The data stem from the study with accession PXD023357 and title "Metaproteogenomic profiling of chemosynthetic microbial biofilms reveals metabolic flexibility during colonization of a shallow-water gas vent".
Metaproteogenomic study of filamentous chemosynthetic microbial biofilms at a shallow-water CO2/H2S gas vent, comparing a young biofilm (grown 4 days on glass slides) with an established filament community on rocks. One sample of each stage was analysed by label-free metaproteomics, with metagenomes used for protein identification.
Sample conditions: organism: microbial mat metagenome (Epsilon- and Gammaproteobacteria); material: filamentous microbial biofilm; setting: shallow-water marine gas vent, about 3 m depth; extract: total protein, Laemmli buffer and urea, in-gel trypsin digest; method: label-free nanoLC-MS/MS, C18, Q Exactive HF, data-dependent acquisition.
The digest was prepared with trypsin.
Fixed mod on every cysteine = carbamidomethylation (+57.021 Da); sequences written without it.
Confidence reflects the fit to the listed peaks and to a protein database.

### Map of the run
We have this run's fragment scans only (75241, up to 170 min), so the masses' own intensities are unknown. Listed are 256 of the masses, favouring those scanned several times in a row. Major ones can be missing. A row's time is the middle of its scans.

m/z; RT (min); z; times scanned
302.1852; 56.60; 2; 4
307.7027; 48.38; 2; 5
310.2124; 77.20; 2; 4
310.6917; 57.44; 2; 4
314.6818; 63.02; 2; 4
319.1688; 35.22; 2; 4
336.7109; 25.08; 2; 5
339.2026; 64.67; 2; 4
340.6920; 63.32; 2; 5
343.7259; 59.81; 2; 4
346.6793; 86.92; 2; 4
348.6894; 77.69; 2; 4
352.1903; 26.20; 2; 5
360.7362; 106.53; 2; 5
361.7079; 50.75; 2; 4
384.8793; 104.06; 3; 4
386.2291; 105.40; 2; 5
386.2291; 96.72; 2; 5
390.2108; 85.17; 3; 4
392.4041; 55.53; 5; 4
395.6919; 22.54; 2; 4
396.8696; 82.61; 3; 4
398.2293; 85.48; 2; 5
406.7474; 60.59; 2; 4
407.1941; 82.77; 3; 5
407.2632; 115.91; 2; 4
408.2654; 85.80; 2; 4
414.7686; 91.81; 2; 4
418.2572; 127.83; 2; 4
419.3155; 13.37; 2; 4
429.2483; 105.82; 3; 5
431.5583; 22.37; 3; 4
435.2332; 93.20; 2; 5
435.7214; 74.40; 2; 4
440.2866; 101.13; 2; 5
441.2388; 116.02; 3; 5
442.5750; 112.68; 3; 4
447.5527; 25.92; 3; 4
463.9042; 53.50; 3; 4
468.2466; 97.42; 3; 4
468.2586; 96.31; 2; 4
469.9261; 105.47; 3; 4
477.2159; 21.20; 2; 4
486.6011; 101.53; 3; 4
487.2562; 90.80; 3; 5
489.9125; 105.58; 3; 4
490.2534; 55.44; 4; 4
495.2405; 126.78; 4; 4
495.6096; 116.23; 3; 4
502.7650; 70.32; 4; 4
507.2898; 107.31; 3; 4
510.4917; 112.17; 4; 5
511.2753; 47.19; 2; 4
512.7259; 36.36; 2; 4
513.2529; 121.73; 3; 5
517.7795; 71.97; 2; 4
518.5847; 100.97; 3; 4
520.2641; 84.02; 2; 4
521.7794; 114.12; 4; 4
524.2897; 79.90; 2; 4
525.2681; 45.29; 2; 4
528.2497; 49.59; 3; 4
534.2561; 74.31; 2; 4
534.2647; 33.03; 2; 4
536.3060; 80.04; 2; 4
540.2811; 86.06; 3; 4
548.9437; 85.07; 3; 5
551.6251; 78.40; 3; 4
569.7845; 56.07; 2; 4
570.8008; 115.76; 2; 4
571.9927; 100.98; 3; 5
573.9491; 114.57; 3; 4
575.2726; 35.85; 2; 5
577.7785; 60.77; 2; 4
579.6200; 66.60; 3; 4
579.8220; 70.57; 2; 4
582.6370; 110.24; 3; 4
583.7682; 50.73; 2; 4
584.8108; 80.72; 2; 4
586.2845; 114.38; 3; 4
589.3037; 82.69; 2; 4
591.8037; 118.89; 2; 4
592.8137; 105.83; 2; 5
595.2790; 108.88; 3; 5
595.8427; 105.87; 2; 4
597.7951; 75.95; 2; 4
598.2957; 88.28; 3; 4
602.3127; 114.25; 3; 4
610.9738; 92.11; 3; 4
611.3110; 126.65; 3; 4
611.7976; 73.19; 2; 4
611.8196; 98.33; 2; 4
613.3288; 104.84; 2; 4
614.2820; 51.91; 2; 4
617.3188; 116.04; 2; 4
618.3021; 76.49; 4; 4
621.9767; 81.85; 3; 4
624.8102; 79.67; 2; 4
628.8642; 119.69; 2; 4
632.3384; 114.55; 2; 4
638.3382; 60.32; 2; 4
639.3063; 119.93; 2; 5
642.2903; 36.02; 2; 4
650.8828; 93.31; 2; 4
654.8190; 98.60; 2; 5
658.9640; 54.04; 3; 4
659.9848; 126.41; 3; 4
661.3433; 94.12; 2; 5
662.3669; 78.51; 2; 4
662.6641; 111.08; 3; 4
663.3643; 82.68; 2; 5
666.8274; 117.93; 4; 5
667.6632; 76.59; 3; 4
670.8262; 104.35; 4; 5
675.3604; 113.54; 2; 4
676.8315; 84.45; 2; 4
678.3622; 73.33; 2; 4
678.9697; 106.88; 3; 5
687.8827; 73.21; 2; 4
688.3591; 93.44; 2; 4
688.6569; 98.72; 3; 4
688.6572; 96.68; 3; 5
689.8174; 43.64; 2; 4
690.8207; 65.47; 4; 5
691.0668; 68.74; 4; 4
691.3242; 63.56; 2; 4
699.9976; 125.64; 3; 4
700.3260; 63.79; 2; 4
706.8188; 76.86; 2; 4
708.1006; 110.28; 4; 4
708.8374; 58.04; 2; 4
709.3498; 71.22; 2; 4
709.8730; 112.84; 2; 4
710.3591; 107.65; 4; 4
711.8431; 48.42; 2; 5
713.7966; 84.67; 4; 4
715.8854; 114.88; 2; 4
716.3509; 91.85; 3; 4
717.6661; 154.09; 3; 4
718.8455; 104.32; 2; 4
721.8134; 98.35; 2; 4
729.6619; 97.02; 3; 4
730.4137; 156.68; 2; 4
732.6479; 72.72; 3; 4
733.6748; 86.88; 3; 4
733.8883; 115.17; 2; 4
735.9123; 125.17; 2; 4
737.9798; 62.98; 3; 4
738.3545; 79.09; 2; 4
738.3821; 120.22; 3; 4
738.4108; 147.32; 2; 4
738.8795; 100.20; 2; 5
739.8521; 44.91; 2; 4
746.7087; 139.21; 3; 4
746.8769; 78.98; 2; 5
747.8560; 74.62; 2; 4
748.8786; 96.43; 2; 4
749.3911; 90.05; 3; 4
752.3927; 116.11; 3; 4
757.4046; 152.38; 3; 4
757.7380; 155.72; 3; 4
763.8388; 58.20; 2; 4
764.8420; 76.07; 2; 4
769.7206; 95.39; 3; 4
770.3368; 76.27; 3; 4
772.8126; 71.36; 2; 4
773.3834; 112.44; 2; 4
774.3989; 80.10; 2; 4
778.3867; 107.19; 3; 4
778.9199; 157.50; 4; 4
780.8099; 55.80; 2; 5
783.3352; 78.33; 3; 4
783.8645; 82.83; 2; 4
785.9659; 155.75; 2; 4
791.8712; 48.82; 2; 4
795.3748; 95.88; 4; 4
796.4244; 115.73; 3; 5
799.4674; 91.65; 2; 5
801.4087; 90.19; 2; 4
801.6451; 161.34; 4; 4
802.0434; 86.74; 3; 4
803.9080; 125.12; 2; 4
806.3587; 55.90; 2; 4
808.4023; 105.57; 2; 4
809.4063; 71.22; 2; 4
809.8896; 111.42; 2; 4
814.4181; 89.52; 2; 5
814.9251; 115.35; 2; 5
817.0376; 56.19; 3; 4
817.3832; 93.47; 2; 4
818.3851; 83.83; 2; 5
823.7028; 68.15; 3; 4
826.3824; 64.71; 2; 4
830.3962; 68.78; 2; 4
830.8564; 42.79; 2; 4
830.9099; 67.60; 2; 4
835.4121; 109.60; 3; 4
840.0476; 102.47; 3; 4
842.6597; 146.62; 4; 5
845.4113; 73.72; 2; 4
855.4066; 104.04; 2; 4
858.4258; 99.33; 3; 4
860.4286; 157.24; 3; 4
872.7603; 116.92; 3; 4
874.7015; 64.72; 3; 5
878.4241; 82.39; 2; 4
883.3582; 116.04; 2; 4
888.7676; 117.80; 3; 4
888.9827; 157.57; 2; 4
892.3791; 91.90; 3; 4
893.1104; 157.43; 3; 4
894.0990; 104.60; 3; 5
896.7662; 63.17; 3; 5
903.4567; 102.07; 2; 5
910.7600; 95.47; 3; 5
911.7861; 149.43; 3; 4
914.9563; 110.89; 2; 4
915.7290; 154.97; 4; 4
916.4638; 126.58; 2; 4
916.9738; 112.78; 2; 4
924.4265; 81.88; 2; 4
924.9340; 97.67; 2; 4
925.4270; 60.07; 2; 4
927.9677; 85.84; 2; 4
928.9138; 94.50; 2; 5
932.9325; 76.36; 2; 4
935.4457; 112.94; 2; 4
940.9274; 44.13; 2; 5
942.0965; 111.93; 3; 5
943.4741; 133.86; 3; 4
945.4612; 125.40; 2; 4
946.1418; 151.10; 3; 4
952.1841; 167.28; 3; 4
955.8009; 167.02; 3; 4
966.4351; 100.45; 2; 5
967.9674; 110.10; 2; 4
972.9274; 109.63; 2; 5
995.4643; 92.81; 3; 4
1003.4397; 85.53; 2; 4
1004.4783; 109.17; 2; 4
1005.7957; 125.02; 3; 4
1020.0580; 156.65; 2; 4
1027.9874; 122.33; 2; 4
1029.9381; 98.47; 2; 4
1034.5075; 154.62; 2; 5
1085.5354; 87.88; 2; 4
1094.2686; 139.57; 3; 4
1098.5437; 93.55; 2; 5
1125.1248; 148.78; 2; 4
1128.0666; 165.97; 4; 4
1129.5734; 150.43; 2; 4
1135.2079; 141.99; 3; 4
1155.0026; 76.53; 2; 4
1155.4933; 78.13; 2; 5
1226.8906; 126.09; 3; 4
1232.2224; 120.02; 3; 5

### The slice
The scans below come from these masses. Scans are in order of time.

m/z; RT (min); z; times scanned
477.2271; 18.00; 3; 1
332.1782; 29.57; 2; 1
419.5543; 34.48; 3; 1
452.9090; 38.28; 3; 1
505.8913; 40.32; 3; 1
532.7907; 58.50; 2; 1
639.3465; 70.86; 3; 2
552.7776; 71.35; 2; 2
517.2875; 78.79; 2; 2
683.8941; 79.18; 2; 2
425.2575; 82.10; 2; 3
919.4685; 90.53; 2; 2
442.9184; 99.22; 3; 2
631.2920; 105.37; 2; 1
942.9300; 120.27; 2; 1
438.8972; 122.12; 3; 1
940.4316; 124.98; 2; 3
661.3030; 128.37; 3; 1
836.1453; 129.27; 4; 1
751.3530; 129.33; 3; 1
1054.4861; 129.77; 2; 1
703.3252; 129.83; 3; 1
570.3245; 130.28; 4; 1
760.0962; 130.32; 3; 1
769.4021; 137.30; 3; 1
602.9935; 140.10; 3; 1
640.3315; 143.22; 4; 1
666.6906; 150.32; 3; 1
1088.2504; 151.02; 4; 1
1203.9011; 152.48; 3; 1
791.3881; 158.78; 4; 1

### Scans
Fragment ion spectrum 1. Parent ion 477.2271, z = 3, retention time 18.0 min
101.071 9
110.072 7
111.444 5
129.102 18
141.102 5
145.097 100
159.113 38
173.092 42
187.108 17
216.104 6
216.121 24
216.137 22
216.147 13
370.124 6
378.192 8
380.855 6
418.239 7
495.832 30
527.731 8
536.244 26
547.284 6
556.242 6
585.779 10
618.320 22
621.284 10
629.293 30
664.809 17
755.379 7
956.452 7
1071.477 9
Candidate: TASVDSNHAERDK (99%)
Matched peaks: y3 = 418.239, y4 = 547.284, y5 = 618.320, y6 = 755.379, y6++ = 378.192, y8 = 956.452, y9 = 1071.477, y9++ = 536.244, y10++ = 585.779, y11++ = 629.293, y12++ = 664.809, b2 = 173.092, y1-H2O = 129.102, y9-NH3++ = 527.731, a2 = 145.097, internal SV-CO = 159.113, internal SV = 187.108, H immonium = 110.072

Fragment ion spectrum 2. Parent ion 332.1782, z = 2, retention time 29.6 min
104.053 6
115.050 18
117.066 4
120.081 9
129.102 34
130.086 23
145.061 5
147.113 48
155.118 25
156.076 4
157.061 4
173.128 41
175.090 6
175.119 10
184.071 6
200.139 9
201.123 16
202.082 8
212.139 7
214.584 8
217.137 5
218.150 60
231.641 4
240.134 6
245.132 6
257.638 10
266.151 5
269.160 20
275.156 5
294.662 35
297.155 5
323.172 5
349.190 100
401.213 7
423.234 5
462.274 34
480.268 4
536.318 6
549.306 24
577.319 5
Candidate: GGSIMAK (80%)
Matched peaks: y1 = 147.113, y2 = 218.150, y3 = 349.190, y4 = 462.274, y4++ = 231.641, y5 = 549.306, y5++ = 275.156, b2 = 115.050, b3 = 202.082, y1-H2O = 129.102, y1-NH3 = 130.086, y2-H2O = 200.139, y2-NH3 = 201.123, y5-H2O++ = 266.151, y6-H2O++ = 294.662, b3-H2O = 184.071, b4-H2O = 297.155, parent-H2O++ = 323.172, internal GS-CO = 117.066, internal GS = 145.061, internal IM-CO = 217.137, internal IM = 245.132, M immonium = 104.053

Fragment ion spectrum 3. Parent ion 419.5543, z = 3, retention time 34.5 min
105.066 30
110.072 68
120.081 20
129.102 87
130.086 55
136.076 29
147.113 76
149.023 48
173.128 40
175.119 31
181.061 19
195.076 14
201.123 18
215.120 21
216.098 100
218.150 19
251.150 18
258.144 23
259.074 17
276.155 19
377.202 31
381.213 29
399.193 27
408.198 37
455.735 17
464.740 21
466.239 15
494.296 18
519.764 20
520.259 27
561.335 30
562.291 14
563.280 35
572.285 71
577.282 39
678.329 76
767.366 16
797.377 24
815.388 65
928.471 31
Candidate: LSQLHTAETEK (99%)
Matched peaks: y1 = 147.113, y2 = 276.155, y3 = 377.202, y5 = 577.282, y6 = 678.329, y7 = 815.388, y7++ = 408.198, y8 = 928.471, y8++ = 464.740, y10++ = 572.285, b2 = 201.123, y1-H2O = 129.102, y1-NH3 = 130.086, y2-H2O = 258.144, y7-H2O = 797.377, y7-H2O++ = 399.193, y8-H2O++ = 455.735, y9-H2O++ = 519.764, y9-NH3++ = 520.259, y10-H2O++ = 563.280, a2 = 173.128, internal SQ = 216.098, internal LH = 251.150, internal SQLH = 466.239, H immonium = 110.072

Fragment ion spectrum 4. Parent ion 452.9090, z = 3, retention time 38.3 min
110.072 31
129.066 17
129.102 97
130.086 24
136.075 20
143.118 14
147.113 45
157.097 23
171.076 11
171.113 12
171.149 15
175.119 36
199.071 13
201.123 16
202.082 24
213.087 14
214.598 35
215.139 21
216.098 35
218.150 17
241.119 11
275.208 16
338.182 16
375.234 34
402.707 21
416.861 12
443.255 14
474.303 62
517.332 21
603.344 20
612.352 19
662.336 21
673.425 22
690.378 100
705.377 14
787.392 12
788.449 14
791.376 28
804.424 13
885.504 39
Candidate: VGSNNPDGVEIKK (99%)
Matched peaks: y1 = 147.113, y2 = 275.208, y4 = 517.332, y6 = 673.425, y7 = 788.449, y8 = 885.504, y8++ = 443.255, b2 = 157.097, y1-NH3 = 130.086, a2 = 129.102

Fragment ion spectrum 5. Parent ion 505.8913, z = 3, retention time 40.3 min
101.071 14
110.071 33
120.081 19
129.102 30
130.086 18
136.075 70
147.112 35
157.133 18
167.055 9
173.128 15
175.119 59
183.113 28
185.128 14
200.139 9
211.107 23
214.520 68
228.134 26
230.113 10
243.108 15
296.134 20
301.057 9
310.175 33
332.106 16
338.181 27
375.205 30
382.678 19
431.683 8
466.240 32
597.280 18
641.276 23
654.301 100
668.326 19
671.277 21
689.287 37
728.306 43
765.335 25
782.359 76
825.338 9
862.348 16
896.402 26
Candidate: TGHYTEVSSEDYK (99%)
Matched peaks: y1 = 147.112, y2 = 310.175, y5 = 641.276, y6 = 728.306, b3 = 296.134, b6 = 689.287, y1-H2O = 129.102, y1-NH3 = 130.086, b6-H2O = 671.277, internal SED = 332.106, H immonium = 110.071, Y immonium = 136.075

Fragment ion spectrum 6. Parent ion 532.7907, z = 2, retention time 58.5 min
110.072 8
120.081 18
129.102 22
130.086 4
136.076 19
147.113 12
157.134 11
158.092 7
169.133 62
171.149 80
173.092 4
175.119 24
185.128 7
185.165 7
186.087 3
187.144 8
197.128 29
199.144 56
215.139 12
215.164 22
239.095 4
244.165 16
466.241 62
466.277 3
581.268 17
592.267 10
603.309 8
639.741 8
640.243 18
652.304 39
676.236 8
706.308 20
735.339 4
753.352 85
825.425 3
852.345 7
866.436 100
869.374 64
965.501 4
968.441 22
Candidate: VVITADGAYR (99%)
Matched peaks: y1 = 175.119, y4 = 466.241, y5 = 581.268, y6 = 652.304, y7 = 753.352, y8 = 866.436, y9 = 965.501, b2 = 199.144, y1-NH3 = 158.092, y7-H2O = 735.339, a2 = 171.149, internal TA = 173.092, internal IT-CO = 187.144, internal IT-H2O = 197.128, internal IT = 215.139, Y immonium = 136.076

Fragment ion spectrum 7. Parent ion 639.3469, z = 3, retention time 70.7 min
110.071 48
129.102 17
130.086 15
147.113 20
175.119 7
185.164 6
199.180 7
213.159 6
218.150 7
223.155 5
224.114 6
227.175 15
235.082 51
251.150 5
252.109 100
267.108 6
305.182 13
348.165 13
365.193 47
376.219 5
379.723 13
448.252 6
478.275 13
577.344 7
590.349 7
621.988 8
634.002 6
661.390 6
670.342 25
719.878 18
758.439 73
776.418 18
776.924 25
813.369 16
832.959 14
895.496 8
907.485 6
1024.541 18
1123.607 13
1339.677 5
Candidate: NHIIVSEVEHPATIASAK (99%)
Matched peaks: y1 = 147.113, y2 = 218.150, y3 = 305.182, y4 = 376.219, y6 = 590.349, y7 = 661.390, y8 = 758.439, y8++ = 379.723, y9 = 895.496, y9++ = 448.252, y10 = 1024.541, y11 = 1123.607, y13 = 1339.677, y13++ = 670.342, y14++ = 719.878, y15++ = 776.418, y16++ = 832.959, b2 = 252.109, b3 = 365.193, b4 = 478.275, b5 = 577.344, y1-H2O = 129.102, y1-NH3 = 130.086, b2-NH3 = 235.082, b3-NH3 = 348.165, a2 = 224.114, internal IV-CO = 185.164, internal II-CO = 199.180, internal IV = 213.159, internal HI-CO = 223.155, internal II = 227.175, internal HI = 251.150, internal EH = 267.108, H immonium = 110.071, y15++ isotope = 776.924

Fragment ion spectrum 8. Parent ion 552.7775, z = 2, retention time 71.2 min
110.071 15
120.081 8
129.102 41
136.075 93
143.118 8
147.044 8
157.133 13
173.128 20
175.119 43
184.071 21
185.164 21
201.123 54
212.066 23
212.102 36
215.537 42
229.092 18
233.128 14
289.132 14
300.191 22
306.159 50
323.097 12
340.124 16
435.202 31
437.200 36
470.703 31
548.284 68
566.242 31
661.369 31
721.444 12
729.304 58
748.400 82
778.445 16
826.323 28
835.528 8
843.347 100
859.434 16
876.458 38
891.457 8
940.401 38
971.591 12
Candidate: NNQSILEMR (99%)
Matched peaks: y1 = 175.119, y2 = 306.159, y3 = 435.202, y4 = 548.284, y5 = 661.369, y6 = 748.400, y7 = 876.458, b2 = 229.092, y2-NH3 = 289.132, y7-NH3 = 859.434, b2-NH3 = 212.066, b3-NH3 = 340.124
Likely co-fragmented peptide: YPNYEMMR, 2+, precursor 552.24. Ions: y3 = 437.200, y4 = 566.242, y5 = 729.304, y6 = 843.347, y7 = 940.401

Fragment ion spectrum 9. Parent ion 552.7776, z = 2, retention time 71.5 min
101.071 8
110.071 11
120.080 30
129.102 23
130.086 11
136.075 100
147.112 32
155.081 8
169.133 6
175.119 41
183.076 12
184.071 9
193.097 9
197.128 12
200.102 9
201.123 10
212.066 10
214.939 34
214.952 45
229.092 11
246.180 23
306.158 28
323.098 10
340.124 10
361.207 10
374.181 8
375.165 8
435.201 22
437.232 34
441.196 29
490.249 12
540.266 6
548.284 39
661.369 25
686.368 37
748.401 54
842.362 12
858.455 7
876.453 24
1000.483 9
Same precursor as scan 8 and at about the same time. Recurring here: that scan's b2, y1, y2, y3, y4, y5, y6 and y7.
Candidate: NNQSILEMR (99%)
Matched peaks: y1 = 175.119, y2 = 306.158, y3 = 435.201, y4 = 548.284, y5 = 661.369, y6 = 748.401, y7 = 876.453, b2 = 229.092, y7-H2O = 858.455, b2-NH3 = 212.066, b3-NH3 = 340.124, Q immonium = 101.071

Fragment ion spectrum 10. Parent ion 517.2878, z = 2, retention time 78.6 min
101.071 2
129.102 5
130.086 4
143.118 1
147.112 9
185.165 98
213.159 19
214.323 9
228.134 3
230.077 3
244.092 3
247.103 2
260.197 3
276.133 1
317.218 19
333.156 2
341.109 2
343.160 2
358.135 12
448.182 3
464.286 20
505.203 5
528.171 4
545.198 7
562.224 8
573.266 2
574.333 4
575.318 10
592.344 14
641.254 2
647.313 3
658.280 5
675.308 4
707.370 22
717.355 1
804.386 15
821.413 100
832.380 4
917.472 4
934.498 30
Candidate: no peptide assigned

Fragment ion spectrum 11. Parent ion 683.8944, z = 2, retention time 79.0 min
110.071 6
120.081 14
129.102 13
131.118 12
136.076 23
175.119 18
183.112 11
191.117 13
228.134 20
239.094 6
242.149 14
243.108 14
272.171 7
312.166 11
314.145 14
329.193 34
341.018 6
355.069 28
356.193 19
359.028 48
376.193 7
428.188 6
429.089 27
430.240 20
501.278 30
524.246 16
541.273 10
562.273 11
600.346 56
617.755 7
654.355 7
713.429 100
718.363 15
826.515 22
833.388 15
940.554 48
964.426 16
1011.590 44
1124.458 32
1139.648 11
Candidate: INQANIIVATPGR (99%)
Matched peaks: y1 = 175.119, y3 = 329.193, y4 = 430.240, y5 = 501.278, y6 = 600.346, y7 = 713.429, y8 = 826.515, y9 = 940.554, y10 = 1011.590, y11 = 1139.648, b2 = 228.134, b3 = 356.193, b5 = 541.273, b6 = 654.355, y3-NH3 = 312.166, b5-NH3 = 524.246, internal NQ = 243.108, internal NQA = 314.145, internal NQAN = 428.188

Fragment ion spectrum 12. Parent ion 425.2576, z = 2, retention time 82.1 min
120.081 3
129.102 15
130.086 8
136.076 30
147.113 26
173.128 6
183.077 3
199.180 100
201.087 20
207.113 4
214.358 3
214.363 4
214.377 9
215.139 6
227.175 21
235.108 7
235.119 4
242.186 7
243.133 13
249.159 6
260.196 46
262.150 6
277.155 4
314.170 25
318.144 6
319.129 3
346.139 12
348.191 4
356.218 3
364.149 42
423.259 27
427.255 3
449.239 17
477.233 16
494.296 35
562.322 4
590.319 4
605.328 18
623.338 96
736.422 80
Candidate: ILEAYLK (98%)
Matched peaks: y1 = 147.113, y2 = 260.196, y3 = 423.259, y4 = 494.296, y5 = 623.338, y6 = 736.422, b2 = 227.175, b3 = 356.218, b4 = 427.255, b5 = 590.319, y1-H2O = 129.102, y1-NH3 = 130.086, y2-H2O = 242.186, y5-H2O = 605.328, a2 = 199.180, a5 = 562.322, internal EA-H2O = 183.077, internal EA = 201.087, internal AY-CO = 207.113, internal LE-CO = 215.139, internal AY = 235.108, internal LE = 243.133, internal YL-CO = 249.159, internal YL = 277.155, internal LEA = 314.170, internal EAY-H2O = 346.139, internal AYL = 348.191, internal EAY = 364.149, internal LEAY = 477.233, Y immonium = 136.076

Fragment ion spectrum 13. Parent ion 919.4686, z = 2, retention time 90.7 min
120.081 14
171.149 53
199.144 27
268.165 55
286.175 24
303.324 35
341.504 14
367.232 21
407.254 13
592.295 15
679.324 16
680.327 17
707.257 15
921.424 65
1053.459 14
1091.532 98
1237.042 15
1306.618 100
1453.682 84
Candidate: VVSVFSQGINQSSSGVDK (90%)
Matched peaks: y6 = 592.295, y7 = 679.324, y9 = 921.424, y11 = 1091.532, y13 = 1306.618, y14 = 1453.682, b2 = 199.144, b3 = 286.175, b3-H2O = 268.165, b4-H2O = 367.232, a2 = 171.149, F immonium = 120.081

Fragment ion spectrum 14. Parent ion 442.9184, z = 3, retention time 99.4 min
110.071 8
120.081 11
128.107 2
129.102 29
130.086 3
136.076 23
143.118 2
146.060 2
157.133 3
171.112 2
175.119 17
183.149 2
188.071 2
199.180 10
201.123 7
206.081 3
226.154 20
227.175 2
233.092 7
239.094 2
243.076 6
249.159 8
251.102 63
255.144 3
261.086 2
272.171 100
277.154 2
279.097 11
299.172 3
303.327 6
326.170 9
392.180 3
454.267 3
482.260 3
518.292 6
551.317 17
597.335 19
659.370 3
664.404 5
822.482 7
Candidate: DYIIPKPLDPR (85%)
Matched peaks: y1 = 175.119, y2 = 272.171, y5 = 597.335, y5++ = 299.172, y7 = 822.482, b2 = 279.097, b3 = 392.180, y2-NH3 = 255.144, b2-H2O = 261.086, a2 = 251.102, internal II-CO = 199.180, internal PK = 226.154, internal II = 227.175, internal YI-CO = 249.159, internal YI = 277.154, internal PLD = 326.170, internal KPLD = 454.267, internal PKPLD = 551.317, Y immonium = 136.076

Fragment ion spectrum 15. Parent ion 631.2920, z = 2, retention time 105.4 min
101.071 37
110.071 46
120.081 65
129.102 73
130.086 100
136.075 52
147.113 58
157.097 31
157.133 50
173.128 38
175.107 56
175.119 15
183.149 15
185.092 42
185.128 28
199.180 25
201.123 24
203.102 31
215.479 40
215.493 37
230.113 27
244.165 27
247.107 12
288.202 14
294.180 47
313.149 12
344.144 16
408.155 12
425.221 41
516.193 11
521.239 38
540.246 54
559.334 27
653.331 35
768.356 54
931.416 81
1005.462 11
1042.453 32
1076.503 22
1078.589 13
Candidate: TTQYDIDMFK (99%)
Matched peaks: y1 = 147.113, y2 = 294.180, y3 = 425.221, y4 = 540.246, y5 = 653.331, y6 = 768.356, y7 = 931.416, b2 = 203.102, y1-H2O = 129.102, y1-NH3 = 130.086, y8-NH3 = 1042.453, y8-H2O++ = 521.239, b2-H2O = 185.092, b3-H2O = 313.149, a2 = 175.107, internal TQ = 230.113, internal DID = 344.144, Q immonium = 101.071, F immonium = 120.081, Y immonium = 136.075

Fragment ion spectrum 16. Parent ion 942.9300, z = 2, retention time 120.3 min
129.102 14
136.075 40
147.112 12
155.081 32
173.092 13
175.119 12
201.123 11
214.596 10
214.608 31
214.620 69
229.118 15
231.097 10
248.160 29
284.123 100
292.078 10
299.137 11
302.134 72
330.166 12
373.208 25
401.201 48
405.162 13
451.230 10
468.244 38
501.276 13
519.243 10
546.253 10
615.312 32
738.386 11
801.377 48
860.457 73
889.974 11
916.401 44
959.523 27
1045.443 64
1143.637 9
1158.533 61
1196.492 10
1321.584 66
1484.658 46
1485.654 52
Candidate: unknown

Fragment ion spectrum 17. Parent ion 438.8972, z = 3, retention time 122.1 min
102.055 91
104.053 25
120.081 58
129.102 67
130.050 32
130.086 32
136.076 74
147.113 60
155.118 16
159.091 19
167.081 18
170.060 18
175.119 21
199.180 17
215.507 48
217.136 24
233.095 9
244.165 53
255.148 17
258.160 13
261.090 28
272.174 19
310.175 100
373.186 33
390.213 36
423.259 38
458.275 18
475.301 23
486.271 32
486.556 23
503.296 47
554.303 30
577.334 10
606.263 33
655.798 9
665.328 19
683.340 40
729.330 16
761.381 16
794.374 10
Candidate: KFNLEEMLYK (99%)
Matched peaks: y1 = 147.113, y2 = 310.175, y3 = 423.259, y4 = 554.303, y5 = 683.340, b3 = 390.213, b4 = 503.296, b6 = 761.381, y1-H2O = 129.102, y1-NH3 = 130.086, y5-H2O = 665.328, y6-H2O = 794.374, b2-H2O = 258.160, b3-NH3 = 373.186, b4-NH3 = 486.271, a4 = 475.301, internal EM-CO = 233.095, internal EM = 261.090, E immonium = 102.055, M immonium = 104.053, F immonium = 120.081, Y immonium = 136.076

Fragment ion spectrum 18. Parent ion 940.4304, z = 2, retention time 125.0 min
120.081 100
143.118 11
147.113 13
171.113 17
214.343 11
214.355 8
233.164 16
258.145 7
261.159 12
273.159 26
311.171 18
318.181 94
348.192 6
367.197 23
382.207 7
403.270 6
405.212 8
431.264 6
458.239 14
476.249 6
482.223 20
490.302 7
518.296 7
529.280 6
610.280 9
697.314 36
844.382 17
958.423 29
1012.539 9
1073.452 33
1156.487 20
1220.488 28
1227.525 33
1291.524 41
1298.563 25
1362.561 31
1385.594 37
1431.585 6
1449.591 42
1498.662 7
Candidate: no peptide assigned

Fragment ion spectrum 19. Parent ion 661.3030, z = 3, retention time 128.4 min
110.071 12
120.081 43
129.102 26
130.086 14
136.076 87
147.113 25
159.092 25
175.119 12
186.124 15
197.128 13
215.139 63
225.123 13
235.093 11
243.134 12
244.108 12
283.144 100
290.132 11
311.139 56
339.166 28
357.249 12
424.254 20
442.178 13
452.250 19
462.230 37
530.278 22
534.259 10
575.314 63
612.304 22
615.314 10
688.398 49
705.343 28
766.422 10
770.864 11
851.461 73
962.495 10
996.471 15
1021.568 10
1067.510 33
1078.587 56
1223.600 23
Candidate: YFMMWGVADDHASNPIK (99%)
Matched peaks: y1 = 147.113, y3 = 357.249, y7 = 766.422, y9 = 996.471, y10 = 1067.510, y10++ = 534.259, y12 = 1223.600, y12++ = 612.304, y13++ = 705.343, y14++ = 770.864, b2 = 311.139, b3 = 442.178, y1-H2O = 129.102, y1-NH3 = 130.086, a2 = 283.144, internal WG = 244.108, H immonium = 110.071, F immonium = 120.081, Y immonium = 136.076, W immonium = 159.092

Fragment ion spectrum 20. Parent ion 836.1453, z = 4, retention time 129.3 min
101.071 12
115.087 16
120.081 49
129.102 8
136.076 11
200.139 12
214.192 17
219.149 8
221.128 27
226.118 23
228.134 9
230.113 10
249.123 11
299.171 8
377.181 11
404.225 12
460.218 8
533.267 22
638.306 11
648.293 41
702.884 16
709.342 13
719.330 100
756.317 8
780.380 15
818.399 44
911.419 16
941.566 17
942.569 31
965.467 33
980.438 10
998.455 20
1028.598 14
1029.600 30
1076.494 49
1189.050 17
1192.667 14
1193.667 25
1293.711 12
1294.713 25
Candidate: no peptide assigned

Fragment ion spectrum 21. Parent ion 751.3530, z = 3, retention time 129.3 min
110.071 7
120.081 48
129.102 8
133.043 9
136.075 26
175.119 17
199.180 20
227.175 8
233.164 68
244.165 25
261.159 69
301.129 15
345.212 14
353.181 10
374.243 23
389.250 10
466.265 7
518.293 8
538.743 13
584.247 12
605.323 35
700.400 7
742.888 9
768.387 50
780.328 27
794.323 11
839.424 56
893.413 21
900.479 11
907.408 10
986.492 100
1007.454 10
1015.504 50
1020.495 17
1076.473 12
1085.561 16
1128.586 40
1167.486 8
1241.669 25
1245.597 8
Candidate: YHTTYNINCVFAYSETLR (99%)
Matched peaks: y1 = 175.119, y3 = 389.250, y4 = 518.293, y5 = 605.323, y6 = 768.387, y7 = 839.424, y8 = 986.492, y9 = 1085.561, y10 = 1245.597, b2 = 301.129, b6 = 780.328, b7 = 893.413, b8 = 1007.454, b9 = 1167.486, b9++ = 584.247, H immonium = 110.071, F immonium = 120.081, C(cam) immonium = 133.043, Y immonium = 136.075

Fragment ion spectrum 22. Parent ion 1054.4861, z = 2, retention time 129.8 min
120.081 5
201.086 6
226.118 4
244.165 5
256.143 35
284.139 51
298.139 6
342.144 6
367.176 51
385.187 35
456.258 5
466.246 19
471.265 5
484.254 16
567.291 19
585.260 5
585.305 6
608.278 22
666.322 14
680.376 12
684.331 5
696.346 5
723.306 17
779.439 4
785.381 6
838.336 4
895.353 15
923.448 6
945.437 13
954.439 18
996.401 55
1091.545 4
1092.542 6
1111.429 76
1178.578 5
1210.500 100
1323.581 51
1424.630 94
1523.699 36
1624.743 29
Candidate: AEPWTVTLVDTGDDSMTGGR (99%)
Matched peaks: y6 = 608.278, y7 = 723.306, y8 = 838.336, y9 = 895.353, y10 = 996.401, y11 = 1111.429, y12 = 1210.500, y13 = 1323.581, y14 = 1424.630, y15 = 1523.699, y16 = 1624.743, y18++ = 954.439, b2 = 201.086, b3 = 298.139, b5 = 585.260, b6 = 684.331, b7 = 785.381, y18-H2O++ = 945.437, b6-H2O = 666.322, internal PW-CO = 256.143, internal PW = 284.139, internal PWT-H2O = 367.176, internal PWT = 385.187, internal PWTV = 484.254, internal PWTVT = 585.305

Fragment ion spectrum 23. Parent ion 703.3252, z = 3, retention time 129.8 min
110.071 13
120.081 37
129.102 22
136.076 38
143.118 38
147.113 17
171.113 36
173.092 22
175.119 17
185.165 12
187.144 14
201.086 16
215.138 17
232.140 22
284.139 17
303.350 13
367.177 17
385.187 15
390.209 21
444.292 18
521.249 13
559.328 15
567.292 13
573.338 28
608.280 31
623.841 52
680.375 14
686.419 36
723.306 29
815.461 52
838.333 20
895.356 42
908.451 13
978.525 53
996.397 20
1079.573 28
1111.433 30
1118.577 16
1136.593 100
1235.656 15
The same neutral mass as scan 22, at another charge and at about the same time. Shared peaks include scan 22's b2, y6, y7, y8, y9, y10 and y11.
Candidate: AEPWTVTLVDTGDDSMTGGR (99%)
Matched peaks: y1 = 175.119, y2 = 232.140, y4 = 390.209, y5 = 521.249, y6 = 608.280, y7 = 723.306, y8 = 838.333, y9 = 895.356, y10 = 996.397, y11 = 1111.433, b2 = 201.086, a2 = 173.092, internal PWT-H2O = 367.177, internal PWT = 385.187

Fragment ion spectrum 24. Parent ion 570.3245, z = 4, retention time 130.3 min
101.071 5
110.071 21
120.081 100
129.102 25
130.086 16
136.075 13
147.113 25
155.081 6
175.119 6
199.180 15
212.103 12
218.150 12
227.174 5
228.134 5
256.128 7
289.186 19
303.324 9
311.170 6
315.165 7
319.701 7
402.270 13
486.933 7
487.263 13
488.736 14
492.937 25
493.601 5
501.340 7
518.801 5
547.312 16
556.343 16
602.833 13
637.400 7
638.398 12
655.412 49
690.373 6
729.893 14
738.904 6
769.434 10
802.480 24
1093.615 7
Candidate: KLNSLVFPGTQGGPLMHVIAAK (99%)
Matched peaks: y1 = 147.113, y2 = 218.150, y3 = 289.186, y4 = 402.270, y5 = 501.340, y6 = 638.398, y6++ = 319.701, y7 = 769.434, y10++ = 518.801, y11 = 1093.615, y11++ = 547.312, y14++ = 690.373, y15++ = 738.904, y15+++ = 492.937, b5 = 556.343, b6 = 655.412, b7 = 802.480, y1-H2O = 129.102, y1-NH3 = 130.086, y12-NH3++ = 602.833, y15-H2O++ = 729.893, b6-H2O = 637.400, internal PG = 155.081, internal GGP = 212.103, internal LN = 228.134, internal PGT = 256.128, internal LNS = 315.165, Q immonium = 101.071, H immonium = 110.071, F immonium = 120.081

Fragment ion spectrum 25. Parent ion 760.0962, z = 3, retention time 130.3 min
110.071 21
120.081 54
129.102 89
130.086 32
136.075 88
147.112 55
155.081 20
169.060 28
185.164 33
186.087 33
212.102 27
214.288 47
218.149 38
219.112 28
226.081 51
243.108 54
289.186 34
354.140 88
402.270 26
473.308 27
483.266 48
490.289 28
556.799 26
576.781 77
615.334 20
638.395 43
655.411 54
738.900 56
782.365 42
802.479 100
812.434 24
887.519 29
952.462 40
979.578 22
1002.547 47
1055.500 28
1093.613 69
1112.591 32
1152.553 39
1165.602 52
Same neutral mass as scan 24, at another charge and at about the same time. Shared peaks include that scan's b7, y1, y2, y3, y4, y6, y11 and y15++.
Candidate: KLNSLVFPGTQGGPLMHVIAAK (90%)
Matched peaks: y1 = 147.112, y2 = 218.149, y3 = 289.186, y4 = 402.270, y6 = 638.395, y9 = 979.578, y9++ = 490.289, y11 = 1093.613, y15++ = 738.900, y16++ = 812.434, b6 = 655.411, b7 = 802.479, y1-H2O = 129.102, y1-NH3 = 130.086, internal GGP = 212.102, internal QGG = 243.108, H immonium = 110.071, F immonium = 120.081

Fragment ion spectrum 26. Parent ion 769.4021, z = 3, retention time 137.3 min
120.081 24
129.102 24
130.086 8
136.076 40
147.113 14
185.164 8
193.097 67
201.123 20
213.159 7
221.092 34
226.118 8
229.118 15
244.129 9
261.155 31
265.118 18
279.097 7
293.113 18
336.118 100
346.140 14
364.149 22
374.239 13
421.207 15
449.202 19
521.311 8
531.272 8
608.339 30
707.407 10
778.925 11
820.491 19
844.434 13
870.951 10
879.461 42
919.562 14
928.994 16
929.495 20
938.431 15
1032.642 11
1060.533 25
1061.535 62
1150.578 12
Candidate: GYDLVSNGTDNHLVLVSFLNK isolated at M+1 (99%)
Matched peaks: y1 = 147.113, y2 = 261.155, y3 = 374.239, y4 = 521.311, y5 = 608.339, y6 = 707.407, y7 = 820.491, y8 = 919.562, y9 = 1032.642, y14++ = 778.925, y16++ = 879.461, y17++ = 928.994, b2 = 221.092, b3 = 336.118, b4 = 449.202, y1-H2O = 129.102, y1-NH3 = 130.086, y2-NH3 = 244.129, y16-NH3++ = 870.951, a2 = 193.097, a4 = 421.207, internal LV-CO = 185.164, internal DL-CO = 201.123, internal LV = 213.159, internal DL = 229.118, internal YD = 279.097, F immonium = 120.081, Y immonium = 136.076, y17++ isotope = 929.495

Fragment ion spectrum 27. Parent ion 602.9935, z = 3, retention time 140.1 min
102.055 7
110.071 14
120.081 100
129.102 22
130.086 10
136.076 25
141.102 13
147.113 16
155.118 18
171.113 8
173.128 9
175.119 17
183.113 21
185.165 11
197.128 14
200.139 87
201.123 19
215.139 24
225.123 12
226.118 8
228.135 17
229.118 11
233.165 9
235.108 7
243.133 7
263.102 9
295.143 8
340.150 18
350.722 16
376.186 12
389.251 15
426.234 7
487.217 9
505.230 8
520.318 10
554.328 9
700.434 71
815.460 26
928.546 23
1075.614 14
Candidate: no confident match

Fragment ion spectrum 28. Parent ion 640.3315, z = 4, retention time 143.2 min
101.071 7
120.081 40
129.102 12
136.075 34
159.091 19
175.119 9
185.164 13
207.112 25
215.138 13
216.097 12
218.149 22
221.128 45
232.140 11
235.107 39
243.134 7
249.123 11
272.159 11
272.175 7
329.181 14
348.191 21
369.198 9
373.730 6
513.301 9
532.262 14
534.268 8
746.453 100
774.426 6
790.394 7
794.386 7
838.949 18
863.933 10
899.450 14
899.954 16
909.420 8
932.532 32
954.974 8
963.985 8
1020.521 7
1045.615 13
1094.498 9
Candidate: TFTGIIQAFENYQDKLKEVGT(fo)K (30%)
Matched peaks: y13++ = 790.394, y14++ = 863.933, y15++ = 899.450, b2 = 249.123, y1-H2O = 129.102, y16-NH3++ = 954.974, a2 = 221.128, internal TGI = 272.159, Q immonium = 101.071, F immonium = 120.081, Y immonium = 136.075, y15++ isotope = 899.954

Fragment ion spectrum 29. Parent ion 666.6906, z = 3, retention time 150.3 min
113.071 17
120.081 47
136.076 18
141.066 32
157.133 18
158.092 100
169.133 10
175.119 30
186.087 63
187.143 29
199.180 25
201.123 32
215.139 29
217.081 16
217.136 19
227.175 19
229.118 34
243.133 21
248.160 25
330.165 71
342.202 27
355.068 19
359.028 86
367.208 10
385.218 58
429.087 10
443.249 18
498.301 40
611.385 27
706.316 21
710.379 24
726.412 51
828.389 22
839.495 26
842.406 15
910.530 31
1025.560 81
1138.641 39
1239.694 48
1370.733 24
Candidate: NATDILMTIDAIDLLHTK (99%)
Matched peaks: y2 = 248.160, y3 = 385.218, y4 = 498.301, y5 = 611.385, y6 = 726.412, y7 = 839.495, y8 = 910.530, y9 = 1025.560, y10 = 1138.641, y11 = 1239.694, y12 = 1370.733, b2 = 186.087, y3-H2O = 367.208, b8-H2O = 842.406, a2 = 158.092, internal TI-CO = 187.143, internal IL-CO = 199.180, internal DI-CO = 201.123, internal TI = 215.139, internal TD = 217.081, internal IL = 227.175, internal DI = 229.118, internal TDI = 330.165, internal DIL = 342.202, internal TDIL = 443.249

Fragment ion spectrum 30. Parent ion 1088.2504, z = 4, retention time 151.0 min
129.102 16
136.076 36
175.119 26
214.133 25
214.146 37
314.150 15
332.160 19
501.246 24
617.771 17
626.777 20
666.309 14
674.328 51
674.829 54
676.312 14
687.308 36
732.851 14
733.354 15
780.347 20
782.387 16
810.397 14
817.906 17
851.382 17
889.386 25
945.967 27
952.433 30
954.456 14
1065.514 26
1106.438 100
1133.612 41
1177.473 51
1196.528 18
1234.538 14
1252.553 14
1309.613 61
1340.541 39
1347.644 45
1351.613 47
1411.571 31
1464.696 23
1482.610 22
Candidate: KLEEYGAMDNTVIVAANASDP(ox)AALQYLAAYAGCAMGEYYR isolated at M+3 (90%)
Matched peaks: y1 = 175.119, y3 = 501.246, y5 = 687.308, y7 = 889.386, y9 = 1106.438, y10 = 1177.473, y11 = 1340.541, y12 = 1411.571, y13 = 1482.610, b11 = 1252.553, b11++ = 626.777, b12 = 1351.613, b12++ = 676.312, b13 = 1464.696, b13++ = 732.851, b14++ = 782.387, b15++ = 817.906, b18++ = 945.967, b11-H2O = 1234.538, b11-H2O++ = 617.771, Y immonium = 136.076, b13++ isotope = 733.354

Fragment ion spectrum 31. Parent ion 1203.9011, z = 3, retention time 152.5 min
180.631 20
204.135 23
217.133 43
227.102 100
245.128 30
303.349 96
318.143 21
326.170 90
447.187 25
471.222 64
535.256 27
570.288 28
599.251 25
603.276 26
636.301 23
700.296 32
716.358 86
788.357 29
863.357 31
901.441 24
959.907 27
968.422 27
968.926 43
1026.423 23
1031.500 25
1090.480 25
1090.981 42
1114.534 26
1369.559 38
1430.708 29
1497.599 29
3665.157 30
Candidate: not identified

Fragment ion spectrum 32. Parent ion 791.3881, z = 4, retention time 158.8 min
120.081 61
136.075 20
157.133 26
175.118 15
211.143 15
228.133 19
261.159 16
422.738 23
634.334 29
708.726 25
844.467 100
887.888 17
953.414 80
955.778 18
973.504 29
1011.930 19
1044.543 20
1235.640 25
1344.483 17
Candidate: none found

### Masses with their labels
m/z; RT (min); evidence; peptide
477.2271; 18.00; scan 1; TASVDSNHAERDK
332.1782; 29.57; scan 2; GGSIMAK (uncertain)
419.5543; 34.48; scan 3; LSQLHTAETEK
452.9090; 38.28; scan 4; VGSNNPDGVEIKK
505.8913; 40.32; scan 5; TGHYTEVSSEDYK
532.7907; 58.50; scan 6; VVITADGAYR
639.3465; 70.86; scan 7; NHIIVSEVEHPATIASAK
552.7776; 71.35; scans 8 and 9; NNQSILEMR
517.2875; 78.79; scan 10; unknown
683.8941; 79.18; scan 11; INQANIIVATPGR
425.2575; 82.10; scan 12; ILEAYLK
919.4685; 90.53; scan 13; VVSVFSQGINQSSSGVDK
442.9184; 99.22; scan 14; DYIIPKPLDPR
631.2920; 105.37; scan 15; TTQYDIDMFK
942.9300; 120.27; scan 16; unknown
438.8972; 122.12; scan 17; KFNLEEMLYK
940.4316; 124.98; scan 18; unknown
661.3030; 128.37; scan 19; YFMMWGVADDHASNPIK
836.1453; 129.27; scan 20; unknown
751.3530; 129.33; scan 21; YHTTYNINCVFAYSETLR
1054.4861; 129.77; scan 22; AEPWTVTLVDTGDDSMTGGR
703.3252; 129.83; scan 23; AEPWTVTLVDTGDDSMTGGR
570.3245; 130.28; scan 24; KLNSLVFPGTQGGPLMHVIAAK
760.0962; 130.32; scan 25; KLNSLVFPGTQGGPLMHVIAAK
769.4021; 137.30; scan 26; GYDLVSNGTDNHLVLVSFLNK isolated at M+1
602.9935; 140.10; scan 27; unknown
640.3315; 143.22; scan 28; TFTGIIQAFENYQDKLKEVGT(fo)K (only a guess)
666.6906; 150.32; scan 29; NATDILMTIDAIDLLHTK
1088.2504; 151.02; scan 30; KLEEYGAMDNTVIVAANASDP(ox)AALQYLAAYAGCAMGEYYR isolated at M+3
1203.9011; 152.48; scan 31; unknown
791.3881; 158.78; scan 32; unknown